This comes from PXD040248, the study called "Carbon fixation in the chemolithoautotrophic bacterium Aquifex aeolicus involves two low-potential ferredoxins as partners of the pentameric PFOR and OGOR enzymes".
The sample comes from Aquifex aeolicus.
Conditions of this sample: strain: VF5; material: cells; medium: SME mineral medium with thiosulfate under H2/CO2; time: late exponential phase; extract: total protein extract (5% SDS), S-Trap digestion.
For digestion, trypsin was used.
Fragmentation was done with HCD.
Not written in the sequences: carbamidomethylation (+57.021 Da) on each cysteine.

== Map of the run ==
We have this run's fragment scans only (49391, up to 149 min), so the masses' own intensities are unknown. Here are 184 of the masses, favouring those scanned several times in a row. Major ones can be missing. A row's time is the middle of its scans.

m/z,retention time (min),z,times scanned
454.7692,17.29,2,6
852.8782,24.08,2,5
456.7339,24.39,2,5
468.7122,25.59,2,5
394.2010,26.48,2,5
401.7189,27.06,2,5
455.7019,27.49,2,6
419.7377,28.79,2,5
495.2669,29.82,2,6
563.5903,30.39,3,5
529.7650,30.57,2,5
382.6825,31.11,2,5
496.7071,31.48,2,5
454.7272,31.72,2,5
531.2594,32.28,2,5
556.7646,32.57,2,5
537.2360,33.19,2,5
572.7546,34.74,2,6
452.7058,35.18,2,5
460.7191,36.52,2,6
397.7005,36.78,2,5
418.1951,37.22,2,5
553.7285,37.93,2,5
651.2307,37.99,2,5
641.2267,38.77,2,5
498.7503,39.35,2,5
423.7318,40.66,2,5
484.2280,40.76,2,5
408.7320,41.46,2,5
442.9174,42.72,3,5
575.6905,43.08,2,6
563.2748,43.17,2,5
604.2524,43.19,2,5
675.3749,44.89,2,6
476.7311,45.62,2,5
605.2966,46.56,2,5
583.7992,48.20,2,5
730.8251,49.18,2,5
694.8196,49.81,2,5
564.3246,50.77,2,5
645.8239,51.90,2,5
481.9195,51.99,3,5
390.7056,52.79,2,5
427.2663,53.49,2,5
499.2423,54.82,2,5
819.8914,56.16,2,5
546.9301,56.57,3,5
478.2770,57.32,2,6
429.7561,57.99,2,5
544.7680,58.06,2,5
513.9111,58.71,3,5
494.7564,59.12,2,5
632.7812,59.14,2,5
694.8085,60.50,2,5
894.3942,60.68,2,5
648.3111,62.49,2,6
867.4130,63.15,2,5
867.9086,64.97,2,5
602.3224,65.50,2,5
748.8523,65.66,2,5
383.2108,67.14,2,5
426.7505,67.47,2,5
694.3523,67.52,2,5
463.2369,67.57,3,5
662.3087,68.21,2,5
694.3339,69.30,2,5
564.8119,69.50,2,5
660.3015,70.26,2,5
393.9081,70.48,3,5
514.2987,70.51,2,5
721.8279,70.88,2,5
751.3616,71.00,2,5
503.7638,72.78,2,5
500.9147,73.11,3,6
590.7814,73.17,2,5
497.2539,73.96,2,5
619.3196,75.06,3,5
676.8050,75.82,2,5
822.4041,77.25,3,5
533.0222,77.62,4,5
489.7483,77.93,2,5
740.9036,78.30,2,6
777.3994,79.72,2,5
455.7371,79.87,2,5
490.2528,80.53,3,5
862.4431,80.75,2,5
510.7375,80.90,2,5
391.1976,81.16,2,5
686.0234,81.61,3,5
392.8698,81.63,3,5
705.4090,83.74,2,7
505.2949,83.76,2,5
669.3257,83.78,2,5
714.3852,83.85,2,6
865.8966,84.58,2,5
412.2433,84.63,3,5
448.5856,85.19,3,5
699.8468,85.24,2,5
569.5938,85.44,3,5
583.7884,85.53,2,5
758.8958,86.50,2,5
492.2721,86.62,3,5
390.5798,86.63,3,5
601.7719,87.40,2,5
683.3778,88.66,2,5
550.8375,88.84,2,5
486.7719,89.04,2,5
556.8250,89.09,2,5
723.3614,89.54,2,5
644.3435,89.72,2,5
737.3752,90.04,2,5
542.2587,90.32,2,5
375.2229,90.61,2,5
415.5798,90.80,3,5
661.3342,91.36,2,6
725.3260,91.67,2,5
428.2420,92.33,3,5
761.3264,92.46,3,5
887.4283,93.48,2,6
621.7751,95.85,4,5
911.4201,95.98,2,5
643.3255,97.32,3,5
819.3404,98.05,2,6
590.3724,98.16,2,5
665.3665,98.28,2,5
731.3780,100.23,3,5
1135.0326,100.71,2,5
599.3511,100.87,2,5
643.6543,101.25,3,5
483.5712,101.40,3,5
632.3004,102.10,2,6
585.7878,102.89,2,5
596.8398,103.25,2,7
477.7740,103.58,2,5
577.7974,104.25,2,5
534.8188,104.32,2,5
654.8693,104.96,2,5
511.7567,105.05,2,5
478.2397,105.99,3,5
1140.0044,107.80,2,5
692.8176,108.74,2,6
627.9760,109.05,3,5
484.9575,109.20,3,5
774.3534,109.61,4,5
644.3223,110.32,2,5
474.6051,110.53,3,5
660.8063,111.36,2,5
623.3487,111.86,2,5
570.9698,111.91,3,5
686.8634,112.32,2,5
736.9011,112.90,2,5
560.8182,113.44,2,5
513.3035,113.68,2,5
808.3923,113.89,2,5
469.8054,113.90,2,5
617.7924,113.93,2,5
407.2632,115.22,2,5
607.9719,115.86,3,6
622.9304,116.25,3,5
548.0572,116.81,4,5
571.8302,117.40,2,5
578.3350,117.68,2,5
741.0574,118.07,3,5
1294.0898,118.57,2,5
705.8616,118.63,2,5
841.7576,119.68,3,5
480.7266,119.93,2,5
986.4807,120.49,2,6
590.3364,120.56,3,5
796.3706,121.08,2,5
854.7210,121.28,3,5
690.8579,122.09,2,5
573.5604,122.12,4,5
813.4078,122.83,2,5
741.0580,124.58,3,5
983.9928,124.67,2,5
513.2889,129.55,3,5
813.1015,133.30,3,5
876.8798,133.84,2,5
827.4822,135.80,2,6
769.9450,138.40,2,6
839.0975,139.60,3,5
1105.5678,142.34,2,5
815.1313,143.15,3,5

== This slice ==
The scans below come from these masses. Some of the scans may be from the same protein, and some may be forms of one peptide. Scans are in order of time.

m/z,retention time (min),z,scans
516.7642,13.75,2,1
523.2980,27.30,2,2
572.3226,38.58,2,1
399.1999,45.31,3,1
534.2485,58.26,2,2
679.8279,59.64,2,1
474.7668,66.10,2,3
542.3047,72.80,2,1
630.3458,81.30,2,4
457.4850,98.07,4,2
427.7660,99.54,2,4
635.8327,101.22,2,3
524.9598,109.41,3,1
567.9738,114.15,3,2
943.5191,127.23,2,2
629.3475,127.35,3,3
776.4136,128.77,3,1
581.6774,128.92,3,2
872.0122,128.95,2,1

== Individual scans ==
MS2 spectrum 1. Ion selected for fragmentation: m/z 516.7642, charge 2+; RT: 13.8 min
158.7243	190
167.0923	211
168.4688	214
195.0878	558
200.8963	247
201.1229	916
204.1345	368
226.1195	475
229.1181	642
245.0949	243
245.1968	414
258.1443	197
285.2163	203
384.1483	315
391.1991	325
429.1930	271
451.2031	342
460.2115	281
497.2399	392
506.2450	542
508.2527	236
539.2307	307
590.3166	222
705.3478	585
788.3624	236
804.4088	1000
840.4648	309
Ranking: {"VEVDEKEGK": "almost certain, 99%"}
Source protein: Trigger factor (tig, O67358)
Explained peaks:
y2	204.1345
y5	590.3166
y6	705.3478
y7	804.4088
b2	229.1181
a2	201.1229
p-NH3²⁺	508.2527

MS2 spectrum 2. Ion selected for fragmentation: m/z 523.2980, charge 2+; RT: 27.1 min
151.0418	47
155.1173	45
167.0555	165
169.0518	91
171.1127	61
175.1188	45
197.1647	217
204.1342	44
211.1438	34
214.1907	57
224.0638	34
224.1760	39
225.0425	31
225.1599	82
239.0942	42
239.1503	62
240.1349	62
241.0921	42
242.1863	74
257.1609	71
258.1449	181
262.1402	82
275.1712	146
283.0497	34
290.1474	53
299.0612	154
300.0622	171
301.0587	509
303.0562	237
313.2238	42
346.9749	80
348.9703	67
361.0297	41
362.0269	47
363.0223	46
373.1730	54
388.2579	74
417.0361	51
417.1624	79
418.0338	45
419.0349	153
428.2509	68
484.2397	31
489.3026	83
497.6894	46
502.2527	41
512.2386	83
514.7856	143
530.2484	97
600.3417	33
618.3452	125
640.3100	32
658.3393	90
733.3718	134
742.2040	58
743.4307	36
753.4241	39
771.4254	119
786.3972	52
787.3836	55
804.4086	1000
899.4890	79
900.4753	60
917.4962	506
Ranking: {"KIADETLQK": "almost certain, 99%"}
Source protein: Trigger factor (tig, O67358)
Explained peaks:
y2	275.1712
y3	388.2579
y4	489.3026
y5	618.3452
y6	733.3718
y7	804.4086
y8	917.4962
b2	242.1863
b3	313.2238
b4	428.2509
b6	658.3393
b7	771.4254
b8	899.4890
y2-H2O	257.1609
y2-NH3	258.1449
y7-H2O	786.3972
y7-NH3	787.3836
y8-NH3	900.4753
b2-H2O	224.1760
b2-NH3	225.1599
a2	214.1907
a7	743.4307
p-NH3²⁺	514.7856
int. ADET	417.1624

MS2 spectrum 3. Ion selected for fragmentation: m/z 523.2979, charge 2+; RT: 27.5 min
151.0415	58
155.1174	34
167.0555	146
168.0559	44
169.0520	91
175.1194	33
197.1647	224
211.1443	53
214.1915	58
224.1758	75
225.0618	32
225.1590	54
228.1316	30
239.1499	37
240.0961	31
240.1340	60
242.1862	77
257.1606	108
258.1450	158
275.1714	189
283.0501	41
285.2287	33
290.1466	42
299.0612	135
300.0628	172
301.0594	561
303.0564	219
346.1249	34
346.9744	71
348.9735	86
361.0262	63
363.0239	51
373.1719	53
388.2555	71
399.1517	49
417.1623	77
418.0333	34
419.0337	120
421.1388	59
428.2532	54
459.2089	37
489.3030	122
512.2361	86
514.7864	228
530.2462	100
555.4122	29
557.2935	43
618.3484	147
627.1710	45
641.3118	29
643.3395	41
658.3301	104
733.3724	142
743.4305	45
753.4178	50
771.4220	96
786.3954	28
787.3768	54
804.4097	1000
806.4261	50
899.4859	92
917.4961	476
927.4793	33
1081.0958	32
Same precursor as scan 2 and at about the same time. The peaks in common include scan 2's b8, y2, y3, y4, y5, y6, y7 and y8.
Ranking: {"KIADETLQK": "almost certain, 99%"}
Source protein: Trigger factor (tig, O67358)
Explained peaks:
y2	275.1714
y3	388.2555
y4	489.3030
y5	618.3484
y6	733.3724
y7	804.4097
y8	917.4961
b2	242.1862
b4	428.2532
b5	557.2935
b7	771.4220
b8	899.4859
y2-H2O	257.1606
y2-NH3	258.1450
y7-H2O	786.3954
y7-NH3	787.3768
b2-H2O	224.1758
b2-NH3	225.1590
b6-NH3	641.3118
b7-H2O	753.4178
a2	214.1915
a3	285.2287
a7	743.4305
p-NH3²⁺	514.7864
int. DET	346.1249
int. ADET	417.1623
int. DETL	459.2089

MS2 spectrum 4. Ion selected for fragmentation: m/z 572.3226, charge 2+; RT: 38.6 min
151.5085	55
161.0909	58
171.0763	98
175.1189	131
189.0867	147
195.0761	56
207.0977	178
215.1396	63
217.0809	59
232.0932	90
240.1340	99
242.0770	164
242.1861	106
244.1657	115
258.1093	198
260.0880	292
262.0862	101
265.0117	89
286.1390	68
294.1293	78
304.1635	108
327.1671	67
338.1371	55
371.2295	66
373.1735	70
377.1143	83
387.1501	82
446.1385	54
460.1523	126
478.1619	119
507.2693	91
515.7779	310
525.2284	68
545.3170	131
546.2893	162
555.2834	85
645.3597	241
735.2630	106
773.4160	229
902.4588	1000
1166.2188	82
Ranking: {"LKEQVIEER": "almost certain, 99%"}
Source protein: Trigger factor (tig, O67358)
Explained peaks:
y1	175.1189
y2	304.1635
y4	546.2893
y5	645.3597
y6	773.4160
y7	902.4588
y8²⁺	515.7779
b2	242.1861
b3	371.2295
y8-NH3²⁺	507.2693
int. EQ	258.1093

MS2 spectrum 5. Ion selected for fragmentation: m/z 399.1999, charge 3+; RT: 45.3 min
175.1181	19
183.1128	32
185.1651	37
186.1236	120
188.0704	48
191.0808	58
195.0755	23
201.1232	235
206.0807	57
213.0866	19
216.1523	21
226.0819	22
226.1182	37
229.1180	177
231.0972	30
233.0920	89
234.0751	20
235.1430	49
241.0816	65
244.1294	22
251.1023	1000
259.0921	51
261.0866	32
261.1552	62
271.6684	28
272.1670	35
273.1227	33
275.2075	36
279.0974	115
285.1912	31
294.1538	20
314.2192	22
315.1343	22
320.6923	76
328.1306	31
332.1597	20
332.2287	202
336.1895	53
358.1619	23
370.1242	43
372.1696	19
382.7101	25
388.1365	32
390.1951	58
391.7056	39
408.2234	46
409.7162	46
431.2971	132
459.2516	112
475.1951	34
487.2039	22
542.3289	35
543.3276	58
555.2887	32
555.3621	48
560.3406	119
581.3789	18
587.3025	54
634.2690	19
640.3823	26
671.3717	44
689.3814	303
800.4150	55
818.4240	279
Ranking: {"DYVEEEVGKK": "almost certain, 99%"}
Source protein: Trigger factor (tig, O67358)
Explained peaks:
y2	275.2075
y3	332.2287
y4	431.2971
y4²⁺	216.1523
y5	560.3406
y6	689.3814
y7	818.4240
y7²⁺	409.7162
y8²⁺	459.2516
b2	279.0974
y3-H2O	314.2192
y5-H2O	542.3289
y5-H2O²⁺	271.6684
y6-H2O	671.3717
y6-H2O²⁺	336.1895
y7-H2O	800.4150
b2-H2O	261.0866
a2	251.1023
int. GK	186.1236
int. VE-CO	201.1232
int. VE	229.1180
int. EE-CO	231.0972
int. EE-H2O	241.0816
int. EE	259.0921
int. VGK	285.1912
int. VEE	358.1619
int. EEE-H2O	370.1242
int. EEE	388.1365
int. VEEE	487.2039

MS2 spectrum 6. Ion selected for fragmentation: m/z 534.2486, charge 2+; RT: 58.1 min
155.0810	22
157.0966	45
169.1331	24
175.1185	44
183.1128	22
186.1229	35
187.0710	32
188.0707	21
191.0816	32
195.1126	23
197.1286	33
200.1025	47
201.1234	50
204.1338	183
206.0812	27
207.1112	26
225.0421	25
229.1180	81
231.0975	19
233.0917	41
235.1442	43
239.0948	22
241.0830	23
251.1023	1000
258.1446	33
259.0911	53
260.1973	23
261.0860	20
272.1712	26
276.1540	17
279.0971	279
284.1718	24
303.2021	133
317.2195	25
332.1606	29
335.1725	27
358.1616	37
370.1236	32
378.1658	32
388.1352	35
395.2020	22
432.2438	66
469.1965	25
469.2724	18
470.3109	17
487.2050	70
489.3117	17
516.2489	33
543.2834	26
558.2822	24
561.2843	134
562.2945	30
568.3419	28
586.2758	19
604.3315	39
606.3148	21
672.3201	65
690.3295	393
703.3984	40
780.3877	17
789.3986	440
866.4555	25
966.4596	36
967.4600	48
Relative to scan 5, the neutral mass is about 128.10 Da lighter. The peaks in common include that scan's b2. Moved by the same mass: that scan's y3 to 204.1338 (y2 here), y4 to 303.2021 (y3 here), y5 to 432.2438 (y4 here), y6 to 561.2843 (y5 here), y7 to 690.3295 (y6 here).
Ranking: {"DYVEEEVGK": "almost certain, 99%"}
Source protein: Trigger factor (tig, O67358)
Explained peaks:
y2	204.1338
y3	303.2021
y4	432.2438
y5	561.2843
y6	690.3295
y7	789.3986
y7²⁺	395.2020
b2	279.0971
b3	378.1658
y2-H2O	186.1229
y6-H2O	672.3201
b2-H2O	261.0860
a2	251.1023
int. VG	157.0966
int. VE-CO	201.1234
int. VE	229.1180
int. EE-CO	231.0975
int. EE-H2O	241.0830
int. EE	259.0911
int. VEE	358.1616
int. EEE-H2O	370.1236
int. EEE	388.1352
int. VEEE	487.2050

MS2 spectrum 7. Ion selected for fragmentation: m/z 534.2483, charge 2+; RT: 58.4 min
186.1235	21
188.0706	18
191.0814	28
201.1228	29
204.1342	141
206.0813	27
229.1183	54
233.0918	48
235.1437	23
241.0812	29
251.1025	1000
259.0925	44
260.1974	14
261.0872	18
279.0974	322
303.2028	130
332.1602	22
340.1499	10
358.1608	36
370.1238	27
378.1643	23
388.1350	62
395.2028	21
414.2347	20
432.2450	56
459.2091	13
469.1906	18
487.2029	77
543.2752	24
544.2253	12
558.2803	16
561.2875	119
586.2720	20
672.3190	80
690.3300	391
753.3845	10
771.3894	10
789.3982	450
Same precursor as scan 6 and at about the same time. Recurring here: that scan's b3, y2, y3, y4, y5, y6, y7 and y7²⁺.
Ranking: {"DYVEEEVGK": "almost certain, 99%"}
Source protein: Trigger factor (tig, O67358)
Explained peaks:
y2	204.1342
y3	303.2028
y4	432.2450
y5	561.2875
y6	690.3300
y7	789.3982
y7²⁺	395.2028
b2	279.0974
b3	378.1643
y2-H2O	186.1235
y4-H2O	414.2347
y5-H2O	543.2752
y6-H2O	672.3190
y7-H2O	771.3894
b2-H2O	261.0872
a2	251.1025
int. VE-CO	201.1228
int. VE	229.1183
int. EE-H2O	241.0812
int. EE	259.0925
int. VEE-H2O	340.1499
int. VEE	358.1608
int. EEE-H2O	370.1238
int. EEE	388.1350
int. VEEE	487.2029

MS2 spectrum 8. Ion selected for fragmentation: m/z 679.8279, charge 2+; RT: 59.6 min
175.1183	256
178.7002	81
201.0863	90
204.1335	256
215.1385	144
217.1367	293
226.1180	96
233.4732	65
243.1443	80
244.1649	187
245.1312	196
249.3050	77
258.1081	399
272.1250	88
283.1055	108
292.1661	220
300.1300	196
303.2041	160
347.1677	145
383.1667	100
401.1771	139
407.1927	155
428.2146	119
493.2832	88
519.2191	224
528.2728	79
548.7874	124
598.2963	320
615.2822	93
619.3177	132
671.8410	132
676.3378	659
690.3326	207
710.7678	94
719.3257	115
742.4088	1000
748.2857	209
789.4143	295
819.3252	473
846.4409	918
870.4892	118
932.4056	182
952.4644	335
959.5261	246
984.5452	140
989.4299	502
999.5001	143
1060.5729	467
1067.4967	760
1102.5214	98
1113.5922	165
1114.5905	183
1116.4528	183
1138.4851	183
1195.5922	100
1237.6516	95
Compared with scan 6, the neutral mass is about 291.16 Da heavier. Recurring here: scan 6's y2, y3 and y6.
Ranking: {"YKDYVEEEVGK": "almost certain, 99%"}
Source protein: Trigger factor (tig, O67358)
Explained peaks:
y2	204.1335
y3	303.2041
y6	690.3326
y8	952.4644
y9	1067.4967
y10	1195.5922
y10²⁺	598.2963
b2	292.1661
b3	407.1927
b9-NH3	1138.4851
Probably mixed in: NGQTLGIGSGNVSR/2 at m/z 680.35, with y1 175.1183, b3 300.1300, b4 401.1771, y6 619.3177, y7 676.3378, y9 846.4409, y10 959.5261, y11 1060.5729

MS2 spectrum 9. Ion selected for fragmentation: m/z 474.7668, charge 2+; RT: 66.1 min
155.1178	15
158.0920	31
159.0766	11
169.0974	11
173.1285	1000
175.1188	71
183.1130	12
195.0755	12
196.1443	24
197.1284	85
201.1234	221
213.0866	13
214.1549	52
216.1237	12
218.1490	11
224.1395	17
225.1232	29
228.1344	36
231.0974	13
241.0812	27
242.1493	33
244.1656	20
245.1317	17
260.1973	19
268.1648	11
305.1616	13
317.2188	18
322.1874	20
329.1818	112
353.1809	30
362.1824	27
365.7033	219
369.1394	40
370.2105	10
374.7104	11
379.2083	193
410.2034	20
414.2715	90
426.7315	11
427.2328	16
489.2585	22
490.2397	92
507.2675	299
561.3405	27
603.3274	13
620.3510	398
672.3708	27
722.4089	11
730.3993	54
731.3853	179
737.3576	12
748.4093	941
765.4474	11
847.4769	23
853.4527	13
Ranking: {"TVQIQGFR": "almost certain, 99%"}
Source protein: Trigger factor (tig, O67358)
Explained peaks:
y1	175.1188
y2	322.1874
y3	379.2083
y4	507.2675
y5	620.3510
y6	748.4093
y6²⁺	374.7104
y7	847.4769
b2	201.1234
b3	329.1818
y1-NH3	158.0920
y2-NH3	305.1616
y3-NH3	362.1824
y4-H2O	489.2585
y4-NH3	490.2397
y5-NH3	603.3274
y6-NH3	731.3853
b2-H2O	183.1130
a2	173.1285
int. QI-CO	214.1549
int. VQ	228.1344
int. QI	242.1493
int. QIQ	370.2105
int. QIQG	427.2328

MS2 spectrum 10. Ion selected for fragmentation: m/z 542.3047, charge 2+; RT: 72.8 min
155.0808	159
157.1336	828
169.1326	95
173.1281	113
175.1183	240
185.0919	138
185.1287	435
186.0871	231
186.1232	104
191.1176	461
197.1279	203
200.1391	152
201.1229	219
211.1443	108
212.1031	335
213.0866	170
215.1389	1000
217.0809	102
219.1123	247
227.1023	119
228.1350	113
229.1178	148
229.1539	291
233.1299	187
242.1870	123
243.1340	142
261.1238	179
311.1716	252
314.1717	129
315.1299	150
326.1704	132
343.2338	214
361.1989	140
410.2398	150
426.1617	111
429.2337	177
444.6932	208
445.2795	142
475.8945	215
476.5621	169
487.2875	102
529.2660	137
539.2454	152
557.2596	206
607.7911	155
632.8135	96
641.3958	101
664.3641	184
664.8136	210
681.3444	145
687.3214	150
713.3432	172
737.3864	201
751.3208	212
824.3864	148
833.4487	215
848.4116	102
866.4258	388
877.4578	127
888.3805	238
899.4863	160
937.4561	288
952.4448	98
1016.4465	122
Ranking: {"ALEEANLKPV": "almost certain, 98%"}
Source protein: Trigger factor (tig, O67358)
Explained peaks:
y2	215.1389
y3	343.2338
y6	641.3958
y8	899.4863
b2	185.1287
b3	314.1717
y2-H2O	197.1279
a2	157.1336
int. EAN	315.1299

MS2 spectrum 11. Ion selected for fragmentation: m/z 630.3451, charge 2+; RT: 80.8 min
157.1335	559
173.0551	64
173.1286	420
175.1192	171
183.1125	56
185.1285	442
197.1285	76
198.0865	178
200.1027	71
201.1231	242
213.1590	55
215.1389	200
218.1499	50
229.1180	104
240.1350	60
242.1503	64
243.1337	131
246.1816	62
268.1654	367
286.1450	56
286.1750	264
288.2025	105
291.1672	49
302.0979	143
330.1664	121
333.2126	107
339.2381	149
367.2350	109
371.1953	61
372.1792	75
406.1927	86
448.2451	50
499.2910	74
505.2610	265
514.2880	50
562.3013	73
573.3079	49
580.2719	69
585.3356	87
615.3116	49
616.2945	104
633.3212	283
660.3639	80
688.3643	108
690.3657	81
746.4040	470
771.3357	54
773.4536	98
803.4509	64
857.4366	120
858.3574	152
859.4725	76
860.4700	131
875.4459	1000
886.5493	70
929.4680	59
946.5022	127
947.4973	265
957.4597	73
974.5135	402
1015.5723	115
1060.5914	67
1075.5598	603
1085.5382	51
Ranking: {"ALTVEIQGDSVK": "almost certain, 99%"}
Source protein: Trigger factor (tig, O67358)
Explained peaks:
y2	246.1816
y3	333.2126
y4	448.2451
y5	505.2610
y6	633.3212
y7	746.4040
y8	875.4459
y9	974.5135
y10	1075.5598
b2	185.1285
b3	286.1750
b5	514.2880
y6-H2O	615.3116
y6-NH3	616.2945
y8-H2O	857.4366
b3-H2O	268.1654
b4-H2O	367.2350
a2	157.1335
int. GD	173.0551
int. TV-CO	173.1286
int. TV-H2O	183.1125
int. LT-H2O	197.1285
int. TV	201.1231
int. LT	215.1389
int. VE	229.1180
int. IQ	242.1503
int. EI	243.1337
int. TVE	330.1664
int. EIQ	371.1953

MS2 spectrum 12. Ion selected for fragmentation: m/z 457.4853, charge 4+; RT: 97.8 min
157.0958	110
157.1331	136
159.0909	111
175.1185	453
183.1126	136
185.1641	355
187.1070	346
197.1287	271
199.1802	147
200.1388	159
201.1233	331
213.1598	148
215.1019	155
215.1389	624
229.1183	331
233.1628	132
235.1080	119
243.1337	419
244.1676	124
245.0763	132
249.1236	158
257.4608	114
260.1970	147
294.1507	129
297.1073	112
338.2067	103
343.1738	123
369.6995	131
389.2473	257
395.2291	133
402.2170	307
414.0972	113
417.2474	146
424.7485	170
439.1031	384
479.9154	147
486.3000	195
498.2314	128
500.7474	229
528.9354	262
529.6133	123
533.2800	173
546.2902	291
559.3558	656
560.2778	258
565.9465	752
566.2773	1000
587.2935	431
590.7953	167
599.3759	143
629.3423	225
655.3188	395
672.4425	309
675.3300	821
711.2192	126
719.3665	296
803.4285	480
Ranking: {"IEFKEDYVKEELER": "almost certain, 99%"}
Source protein: Trigger factor (tig, O67358)
Explained peaks:
y1	175.1185
y3	417.2474
y4	546.2902
y5	675.3300
y6	803.4285
y6²⁺	402.2170
y8²⁺	533.2800
y9²⁺	590.7953
y10²⁺	655.3188
y11²⁺	719.3665
y11³⁺	479.9154
y12³⁺	528.9354
b2	243.1337
a2	215.1389

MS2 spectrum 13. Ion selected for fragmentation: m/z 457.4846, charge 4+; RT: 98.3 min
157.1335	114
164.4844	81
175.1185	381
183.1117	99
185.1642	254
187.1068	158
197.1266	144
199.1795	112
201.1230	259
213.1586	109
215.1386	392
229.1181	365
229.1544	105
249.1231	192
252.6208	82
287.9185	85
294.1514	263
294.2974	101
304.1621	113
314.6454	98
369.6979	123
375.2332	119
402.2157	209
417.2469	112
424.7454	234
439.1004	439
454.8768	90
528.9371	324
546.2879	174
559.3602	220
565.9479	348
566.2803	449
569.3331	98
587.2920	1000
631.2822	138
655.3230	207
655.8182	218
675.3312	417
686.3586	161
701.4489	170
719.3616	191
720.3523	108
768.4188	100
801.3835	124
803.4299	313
Same precursor as scan 12 and at about the same time. Shared peaks include scan 12's y3, y4, y5, y6, y6²⁺, y10²⁺, y11²⁺ and y12³⁺.
Ranking: {"IEFKEDYVKEELER": "almost certain, 99%"}
Source protein: Trigger factor (tig, O67358)
Explained peaks:
y1	175.1185
y2	304.1621
y3	417.2469
y4	546.2879
y5	675.3312
y6	803.4299
y6²⁺	402.2157
y10²⁺	655.3230
y11²⁺	719.3616
y12³⁺	528.9371
a2	215.1386

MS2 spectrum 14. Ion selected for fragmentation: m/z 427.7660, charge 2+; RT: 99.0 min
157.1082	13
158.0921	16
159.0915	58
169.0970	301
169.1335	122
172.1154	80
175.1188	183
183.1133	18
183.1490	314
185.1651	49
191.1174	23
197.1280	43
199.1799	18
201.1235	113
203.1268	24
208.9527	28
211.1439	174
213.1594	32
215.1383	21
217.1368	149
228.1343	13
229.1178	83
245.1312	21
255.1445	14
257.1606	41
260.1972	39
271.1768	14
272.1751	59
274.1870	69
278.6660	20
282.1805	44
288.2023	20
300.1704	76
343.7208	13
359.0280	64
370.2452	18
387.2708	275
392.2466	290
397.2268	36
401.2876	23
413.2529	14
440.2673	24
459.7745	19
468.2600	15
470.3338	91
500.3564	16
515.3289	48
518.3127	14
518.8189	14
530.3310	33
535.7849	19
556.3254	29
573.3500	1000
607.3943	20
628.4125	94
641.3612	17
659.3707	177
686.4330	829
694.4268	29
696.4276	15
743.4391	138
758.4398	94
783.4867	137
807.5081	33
Ranking: {"APLWIVR": "almost certain, 99%"}
Source protein: Trigger factor (tig, O67358)
Explained peaks:
y1	175.1188
y2	274.1870
y3	387.2708
y4	573.3500
y5	686.4330
y5²⁺	343.7208
y6	783.4867
y6²⁺	392.2466
b2	169.0970
b3	282.1805
b4	468.2600
y1-H2O	157.1082
y1-NH3	158.0921
y2-NH3	257.1606
y3-NH3	370.2452
y4-NH3	556.3254
y4-NH3²⁺	278.6660
a4	440.2673
int. PL-CO	183.1490
int. IV-CO	185.1651
int. PL	211.1439
int. IV	213.1594
int. LW-CO	272.1751
int. LW	300.1704
int. LWI	413.2529
W immonium	159.0915

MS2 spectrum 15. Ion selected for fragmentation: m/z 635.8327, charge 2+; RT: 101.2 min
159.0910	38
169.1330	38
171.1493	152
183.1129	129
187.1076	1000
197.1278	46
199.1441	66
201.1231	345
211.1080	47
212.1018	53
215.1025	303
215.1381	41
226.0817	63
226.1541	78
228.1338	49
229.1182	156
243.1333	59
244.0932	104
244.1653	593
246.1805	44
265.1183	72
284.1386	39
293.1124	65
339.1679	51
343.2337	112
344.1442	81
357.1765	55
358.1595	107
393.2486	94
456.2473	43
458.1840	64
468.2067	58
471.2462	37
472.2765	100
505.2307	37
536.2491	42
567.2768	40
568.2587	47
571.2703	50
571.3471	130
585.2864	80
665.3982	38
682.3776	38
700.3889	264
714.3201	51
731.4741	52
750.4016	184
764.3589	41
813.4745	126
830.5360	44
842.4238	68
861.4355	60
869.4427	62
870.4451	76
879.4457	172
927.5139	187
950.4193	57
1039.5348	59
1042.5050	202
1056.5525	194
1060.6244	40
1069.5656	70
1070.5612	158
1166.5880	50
Ranking: {"DVENLEVEVPK": "almost certain, 99%"}
Source protein: Trigger factor (tig, O67358)
Explained peaks:
y2	244.1653
y3	343.2337
y4	472.2765
y5	571.3471
y6	700.3889
y7	813.4745
y8	927.5139
y9	1056.5525
b2	215.1025
b3	344.1442
b4	458.1840
b5	571.2703
y2-H2O	226.1541
y6-H2O	682.3776
y9-NH3	1039.5348
a2	187.1076
int. VP-CO	169.1330
int. VP	197.1278
int. VE-CO	201.1231
int. VE-H2O	211.1080
int. LE-CO	215.1381
int. EN-H2O	226.0817
int. NL	228.1338
int. VE	229.1182
int. LE	243.1333
int. EN	244.0932
int. ENL-H2O	339.1679
int. ENL	357.1765
int. EVE	358.1595
int. VENL	456.2473
int. LEVE	471.2462

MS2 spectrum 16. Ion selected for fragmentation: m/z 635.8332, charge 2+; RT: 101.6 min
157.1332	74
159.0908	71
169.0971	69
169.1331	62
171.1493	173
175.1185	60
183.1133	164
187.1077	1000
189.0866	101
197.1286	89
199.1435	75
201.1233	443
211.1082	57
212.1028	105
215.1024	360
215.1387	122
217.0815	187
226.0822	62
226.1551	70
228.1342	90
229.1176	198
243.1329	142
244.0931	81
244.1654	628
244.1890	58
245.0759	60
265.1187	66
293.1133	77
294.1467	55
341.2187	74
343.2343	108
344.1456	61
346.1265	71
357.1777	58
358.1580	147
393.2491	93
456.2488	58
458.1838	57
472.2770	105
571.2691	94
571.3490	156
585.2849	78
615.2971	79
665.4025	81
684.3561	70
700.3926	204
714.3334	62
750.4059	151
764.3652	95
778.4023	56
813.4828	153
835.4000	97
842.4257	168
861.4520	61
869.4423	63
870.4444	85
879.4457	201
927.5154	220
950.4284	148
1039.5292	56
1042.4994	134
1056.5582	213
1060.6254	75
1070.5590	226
Same precursor as scan 15 and at about the same time. Recurring here: scan 15's y2, y3, y4, y5, y6, y7, y8 and y9.
Ranking: {"DVENLEVEVPK": "highly likely, 90%"}
Source protein: Trigger factor (tig, O67358)
Explained peaks:
y2	244.1654
y3	343.2343
y4	472.2770
y5	571.3490
y6	700.3926
y7	813.4828
y8	927.5154
y9	1056.5582
b2	215.1024
b3	344.1456
b4	458.1838
b5	571.2691
y2-H2O	226.1551
y9-NH3	1039.5292
a2	187.1077
int. ENL	357.1777
int. VENL	456.2488

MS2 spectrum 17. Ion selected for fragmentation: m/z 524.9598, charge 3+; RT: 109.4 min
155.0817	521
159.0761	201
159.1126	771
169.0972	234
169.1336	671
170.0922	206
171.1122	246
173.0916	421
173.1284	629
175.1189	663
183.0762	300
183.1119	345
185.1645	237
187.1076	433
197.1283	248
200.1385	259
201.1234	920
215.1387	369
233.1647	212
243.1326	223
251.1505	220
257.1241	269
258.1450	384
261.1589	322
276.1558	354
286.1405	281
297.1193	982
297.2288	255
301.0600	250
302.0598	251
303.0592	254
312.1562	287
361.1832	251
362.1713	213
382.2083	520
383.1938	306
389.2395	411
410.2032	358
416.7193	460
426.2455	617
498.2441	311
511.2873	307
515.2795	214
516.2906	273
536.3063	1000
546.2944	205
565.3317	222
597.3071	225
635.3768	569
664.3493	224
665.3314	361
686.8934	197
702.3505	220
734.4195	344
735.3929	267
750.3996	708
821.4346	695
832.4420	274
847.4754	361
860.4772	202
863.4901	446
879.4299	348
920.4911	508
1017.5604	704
Ranking: {"EANLKPVADVFLEK": "almost certain, 99%"}
Source protein: Trigger factor (tig, O67358)
Explained peaks:
y2	276.1558
y3	389.2395
y4	536.3063
y5	635.3768
y6	750.3996
y7	821.4346
y8	920.4911
y9	1017.5604
y12²⁺	686.8934
y2-H2O	258.1450
b2-H2O	183.0762
b3-H2O	297.1193
b4-H2O	410.2032
b7-H2O	734.4195
b7-NH3	735.3929
a2	173.0916
int. VAD	286.1405
int. DVF	362.1713
int. PVAD	383.1938

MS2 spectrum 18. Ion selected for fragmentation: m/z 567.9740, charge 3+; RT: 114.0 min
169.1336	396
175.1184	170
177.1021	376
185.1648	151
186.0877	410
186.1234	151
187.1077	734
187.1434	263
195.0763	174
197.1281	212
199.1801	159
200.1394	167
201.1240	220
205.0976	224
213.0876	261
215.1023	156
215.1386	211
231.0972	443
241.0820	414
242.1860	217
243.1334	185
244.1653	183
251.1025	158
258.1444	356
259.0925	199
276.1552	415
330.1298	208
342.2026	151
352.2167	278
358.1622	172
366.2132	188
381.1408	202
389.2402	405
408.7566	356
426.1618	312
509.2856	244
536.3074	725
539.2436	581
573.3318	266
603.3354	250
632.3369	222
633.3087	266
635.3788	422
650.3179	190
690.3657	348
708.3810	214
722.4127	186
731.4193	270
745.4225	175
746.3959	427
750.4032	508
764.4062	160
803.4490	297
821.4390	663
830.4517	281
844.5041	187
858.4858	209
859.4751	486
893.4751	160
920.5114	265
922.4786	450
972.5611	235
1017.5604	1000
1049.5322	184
Relative to scan 17, the neutral mass is about 129.04 Da heavier. Shared peaks include scan 17's y2, y3, y4, y5, y6, y7, y8 and y9.
Ranking: {"EEANLKPVADVFLEK": "almost certain, 99%"}
Source protein: Trigger factor (tig, O67358)
Explained peaks:
y2	276.1552
y3	389.2402
y4	536.3074
y5	635.3788
y6	750.4032
y7	821.4390
y8	920.5114
y9	1017.5604
y9²⁺	509.2856
y10²⁺	573.3318
y13²⁺	722.4127
b2	259.0925
b3	330.1298
y2-H2O	258.1444
b2-H2O	241.0820
b4-H2O	426.1618
b5-H2O	539.2436
b10-H2O	1049.5322
a2	231.0972
int. PV-CO	169.1336
int. AN	186.0877
int. DV-CO	187.1077
int. PV	197.1281
int. DV	215.1023
int. LE-CO	215.1386
int. LK	242.1860
int. LE	243.1334

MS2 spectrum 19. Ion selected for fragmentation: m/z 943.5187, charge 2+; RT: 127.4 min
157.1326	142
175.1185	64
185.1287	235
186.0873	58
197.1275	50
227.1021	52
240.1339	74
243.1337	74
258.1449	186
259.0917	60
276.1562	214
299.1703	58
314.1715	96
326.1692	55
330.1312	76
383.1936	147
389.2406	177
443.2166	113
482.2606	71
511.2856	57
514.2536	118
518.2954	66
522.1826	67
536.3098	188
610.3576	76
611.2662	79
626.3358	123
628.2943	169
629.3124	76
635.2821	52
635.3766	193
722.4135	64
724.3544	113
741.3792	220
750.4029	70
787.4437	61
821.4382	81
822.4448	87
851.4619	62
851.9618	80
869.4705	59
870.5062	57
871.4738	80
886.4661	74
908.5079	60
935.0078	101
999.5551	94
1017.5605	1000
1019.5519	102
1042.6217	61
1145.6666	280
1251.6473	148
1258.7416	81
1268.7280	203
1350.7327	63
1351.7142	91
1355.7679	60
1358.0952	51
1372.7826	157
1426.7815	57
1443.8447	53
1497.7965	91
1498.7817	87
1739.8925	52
Compared with scan 18, this peptide measures about 184.12 Da heavier. Shared peaks include scan 18's y2, y3, y4, y5, y6, y7, y9 and y13²⁺. Shifted by that mass: scan 18's b2 to 443.2166 (b4 here), b3 to 514.2536 (b5 here).
Ranking: {"ALEEANLKPVADVFLEK": "almost certain, 99%"}
Source protein: Trigger factor (tig, O67358)
Explained peaks:
y2	276.1562
y3	389.2406
y4	536.3098
y5	635.3766
y6	750.4029
y7	821.4382
y9	1017.5605
y10	1145.6666
y11	1258.7416
y12	1372.7826
y13²⁺	722.4135
y15²⁺	851.4619
b2	185.1287
b3	314.1715
b4	443.2166
b5	514.2536
b6	628.2943
b7	741.3792
b8	869.4705
b12	1251.6473
b12²⁺	626.3358
b13	1350.7327
b14	1497.7965
y2-H2O	258.1449
y4-H2O	518.2954
y9-H2O	999.5551
y12-NH3	1355.7679
y13-NH3	1426.7815
b6-NH3	611.2662
b7-NH3	724.3544
a2	157.1326
p-NH3²⁺	935.0078
int. AN	186.0873
int. PV	197.1275
int. LE	243.1337
int. EE	259.0917
int. ANL	299.1703
int. EEA	330.1312
int. PVAD	383.1936
int. PVADV	482.2606
y15²⁺ iso1	851.9618

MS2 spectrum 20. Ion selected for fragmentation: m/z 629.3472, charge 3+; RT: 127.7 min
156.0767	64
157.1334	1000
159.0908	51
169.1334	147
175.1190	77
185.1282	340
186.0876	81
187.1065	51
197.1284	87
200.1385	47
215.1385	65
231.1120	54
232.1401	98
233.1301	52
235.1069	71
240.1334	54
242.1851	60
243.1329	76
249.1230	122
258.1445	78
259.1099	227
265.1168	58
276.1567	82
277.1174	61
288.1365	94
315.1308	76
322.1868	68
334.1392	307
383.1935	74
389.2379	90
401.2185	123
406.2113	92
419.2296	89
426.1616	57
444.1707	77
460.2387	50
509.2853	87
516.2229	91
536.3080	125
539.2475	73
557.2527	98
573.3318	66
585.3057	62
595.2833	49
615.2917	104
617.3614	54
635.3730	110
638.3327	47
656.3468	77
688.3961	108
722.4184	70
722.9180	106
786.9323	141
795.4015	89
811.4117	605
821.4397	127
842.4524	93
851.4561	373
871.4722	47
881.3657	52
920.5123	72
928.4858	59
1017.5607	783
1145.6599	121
The same neutral mass as scan 19, in a different charge state and at about the same time. Recurring here: scan 19's y3, y4, y5, y7, y9, y10, y13²⁺ and y15²⁺.
Ranking: {"ALEEANLKPVADVFLEK": "almost certain, 99%"}
Source protein: Trigger factor (tig, O67358)
Explained peaks:
y2	276.1567
y3	389.2379
y4	536.3080
y5	635.3730
y7	821.4397
y8	920.5123
y9	1017.5607
y9²⁺	509.2853
y10	1145.6599
y10²⁺	573.3318
y13²⁺	722.4184
y14²⁺	786.9323
y15²⁺	851.4561
b2	185.1282
y2-H2O	258.1445
y5-H2O	617.3614
y15-H2O²⁺	842.4524
a2	157.1334
int. PV-CO	169.1334
int. AN	186.0876
int. PV	197.1284
int. LE-CO	215.1385
int. LK	242.1851
int. LE	243.1329
int. EAN	315.1308
int. PVAD	383.1935
int. EEAN	444.1707
y13²⁺ iso1	722.9180

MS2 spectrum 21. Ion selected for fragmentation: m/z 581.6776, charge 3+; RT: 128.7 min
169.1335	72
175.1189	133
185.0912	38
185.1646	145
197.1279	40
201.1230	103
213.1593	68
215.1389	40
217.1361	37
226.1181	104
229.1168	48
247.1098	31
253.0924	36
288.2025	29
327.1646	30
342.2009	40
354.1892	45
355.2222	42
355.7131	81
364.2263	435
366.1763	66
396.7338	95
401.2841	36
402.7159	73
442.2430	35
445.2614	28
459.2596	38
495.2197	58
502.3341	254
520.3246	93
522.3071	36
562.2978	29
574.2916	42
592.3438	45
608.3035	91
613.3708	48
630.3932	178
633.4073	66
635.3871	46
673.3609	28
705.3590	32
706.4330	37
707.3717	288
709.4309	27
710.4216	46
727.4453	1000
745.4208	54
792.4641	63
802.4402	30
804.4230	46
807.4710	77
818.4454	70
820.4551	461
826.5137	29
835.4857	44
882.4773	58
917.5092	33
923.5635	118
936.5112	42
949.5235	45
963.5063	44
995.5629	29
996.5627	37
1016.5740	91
Ranking: {"LVEIHDIPVPQTLLR": "almost certain, 99%"}
Source protein: Trigger factor (tig, O67358)
Explained peaks:
y1	175.1189
y2	288.2025
y3	401.2841
y4	502.3341
y5	630.3932
y6	727.4453
y6²⁺	364.2263
y7	826.5137
y8	923.5635
b2	213.1593
b3	342.2009
b5	592.3438
b6	707.3717
b6²⁺	354.1892
b7	820.4551
b8	917.5092
b8²⁺	459.2596
b9	1016.5740
y5-NH3	613.3708
y6-H2O	709.4309
y6-NH3	710.4216
y6-H2O²⁺	355.2222
y6-NH3²⁺	355.7131
b7-H2O	802.4402
a2	185.1646
a7	792.4641
int. PV-CO	169.1335
int. PV	197.1279
int. VE-CO	201.1230
int. TL	215.1389
int. PQ	226.1181
int. VE	229.1168
int. HD	253.0924
int. PQT	327.1646
int. IHD	366.1763
int. EIHD	495.2197

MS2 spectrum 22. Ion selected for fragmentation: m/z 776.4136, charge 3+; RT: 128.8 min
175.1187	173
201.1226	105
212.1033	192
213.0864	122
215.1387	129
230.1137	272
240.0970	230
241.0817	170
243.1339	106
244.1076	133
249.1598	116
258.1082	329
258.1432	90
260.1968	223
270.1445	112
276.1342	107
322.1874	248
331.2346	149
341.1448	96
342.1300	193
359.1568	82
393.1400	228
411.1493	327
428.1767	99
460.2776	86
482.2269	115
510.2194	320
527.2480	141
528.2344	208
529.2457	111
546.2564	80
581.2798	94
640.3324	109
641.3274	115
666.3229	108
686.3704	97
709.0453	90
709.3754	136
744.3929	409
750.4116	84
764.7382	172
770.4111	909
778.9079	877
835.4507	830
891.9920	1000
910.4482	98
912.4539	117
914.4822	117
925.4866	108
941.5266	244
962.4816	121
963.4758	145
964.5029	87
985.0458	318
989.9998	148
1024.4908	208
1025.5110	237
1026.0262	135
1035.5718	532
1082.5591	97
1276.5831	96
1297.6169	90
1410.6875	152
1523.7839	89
Ranking: {"QETSVILGQGMLRPEVEEALK": "almost certain, 99%"}
Source protein: Trigger factor (tig, O67358)
Explained peaks:
y2	260.1968
y3	331.2346
y4	460.2776
y8	914.4822
y12²⁺	686.3704
y14²⁺	778.9079
y15²⁺	835.4507
y16²⁺	891.9920
y17²⁺	941.5266
y18²⁺	985.0458
y19²⁺	1035.5718
b2	258.1082
b3	359.1568
b2-H2O	240.0970
b2-NH3	241.0817
b3-H2O	341.1448
b3-NH3	342.1300
b4-H2O	428.1767
b5-H2O	527.2480
b5-NH3	528.2344
b6-H2O	640.3324
b17-H2O²⁺	925.4866
b18-H2O²⁺	989.9998
b19-H2O²⁺	1025.5110
b20-NH3²⁺	1082.5591
a2	230.1137
p-H2O³⁺	770.4111

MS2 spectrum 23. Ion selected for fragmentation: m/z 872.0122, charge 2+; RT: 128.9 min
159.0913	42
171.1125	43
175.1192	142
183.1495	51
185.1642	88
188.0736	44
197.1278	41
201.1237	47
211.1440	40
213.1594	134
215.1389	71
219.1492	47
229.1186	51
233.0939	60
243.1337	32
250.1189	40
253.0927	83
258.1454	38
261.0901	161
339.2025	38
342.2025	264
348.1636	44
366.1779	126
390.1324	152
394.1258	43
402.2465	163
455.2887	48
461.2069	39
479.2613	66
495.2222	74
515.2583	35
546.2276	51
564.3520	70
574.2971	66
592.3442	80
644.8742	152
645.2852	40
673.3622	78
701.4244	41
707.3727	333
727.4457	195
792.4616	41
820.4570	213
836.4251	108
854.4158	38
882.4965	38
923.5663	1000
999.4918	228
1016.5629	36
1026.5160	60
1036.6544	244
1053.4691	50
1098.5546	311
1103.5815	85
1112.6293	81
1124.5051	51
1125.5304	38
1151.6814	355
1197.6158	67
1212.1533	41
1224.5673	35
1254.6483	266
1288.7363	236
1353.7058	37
Same neutral mass as scan 21, at another charge and at about the same time. Recurring here: scan 21's b2, b3, b5, b6, b7, y1, y6 and y8.
Ranking: {"LVEIHDIPVPQTLLR": "almost certain, 99%"}
Source protein: Trigger factor (tig, O67358)
Explained peaks:
y1	175.1192
y6	727.4457
y8	923.5663
y9	1036.6544
y10	1151.6814
y11	1288.7363
y11²⁺	644.8742
y12²⁺	701.4244
b2	213.1594
b3	342.2025
b4	455.2887
b5	592.3442
b6	707.3727
b7	820.4570
a2	185.1642
a5	564.3520
a7	792.4616
int. IP-CO	183.1495
int. PV	197.1278
int. VE-CO	201.1237
int. IP	211.1440
int. TL	215.1389
int. VE	229.1186
int. EI	243.1337
int. HD	253.0927
int. IHD	366.1779
int. VEIH	479.2613
int. EIHD	495.2222

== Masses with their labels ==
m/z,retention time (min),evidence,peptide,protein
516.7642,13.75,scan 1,VEVDEKEGK,tig
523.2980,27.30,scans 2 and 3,KIADETLQK,tig
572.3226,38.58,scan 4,LKEQVIEER,tig
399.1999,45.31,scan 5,DYVEEEVGKK,tig
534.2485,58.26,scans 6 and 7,DYVEEEVGK,tig
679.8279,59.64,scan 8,YKDYVEEEVGK,tig
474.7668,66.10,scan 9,TVQIQGFR,tig
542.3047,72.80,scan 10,ALEEANLKPV,tig
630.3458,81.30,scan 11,ALTVEIQGDSVK,tig
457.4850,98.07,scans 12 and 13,IEFKEDYVKEELER,tig
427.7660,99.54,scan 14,APLWIVR,tig
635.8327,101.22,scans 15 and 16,DVENLEVEVPK,tig
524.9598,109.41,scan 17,EANLKPVADVFLEK,tig
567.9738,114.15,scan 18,EEANLKPVADVFLEK,tig
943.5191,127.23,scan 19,ALEEANLKPVADVFLEK,tig
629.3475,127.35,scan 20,ALEEANLKPVADVFLEK,tig
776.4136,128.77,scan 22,QETSVILGQGMLRPEVEEALK,tig
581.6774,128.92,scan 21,LVEIHDIPVPQTLLR,tig
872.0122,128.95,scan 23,LVEIHDIPVPQTLLR,tig

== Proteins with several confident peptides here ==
- Scans 1, 2, 3, 4, 5, 6, 7, 8, 9, 10, 11, 12, 13, 14, 15, 16, 17, 18, 19, 20, 21, 22 and 23: 17 peptides of Trigger factor (tig, O67358). These scans cover residues 47-58, 71-78, 82-88, 91-136, 153-177, 218-238, 312-320 and 325-339 of its 478 residues.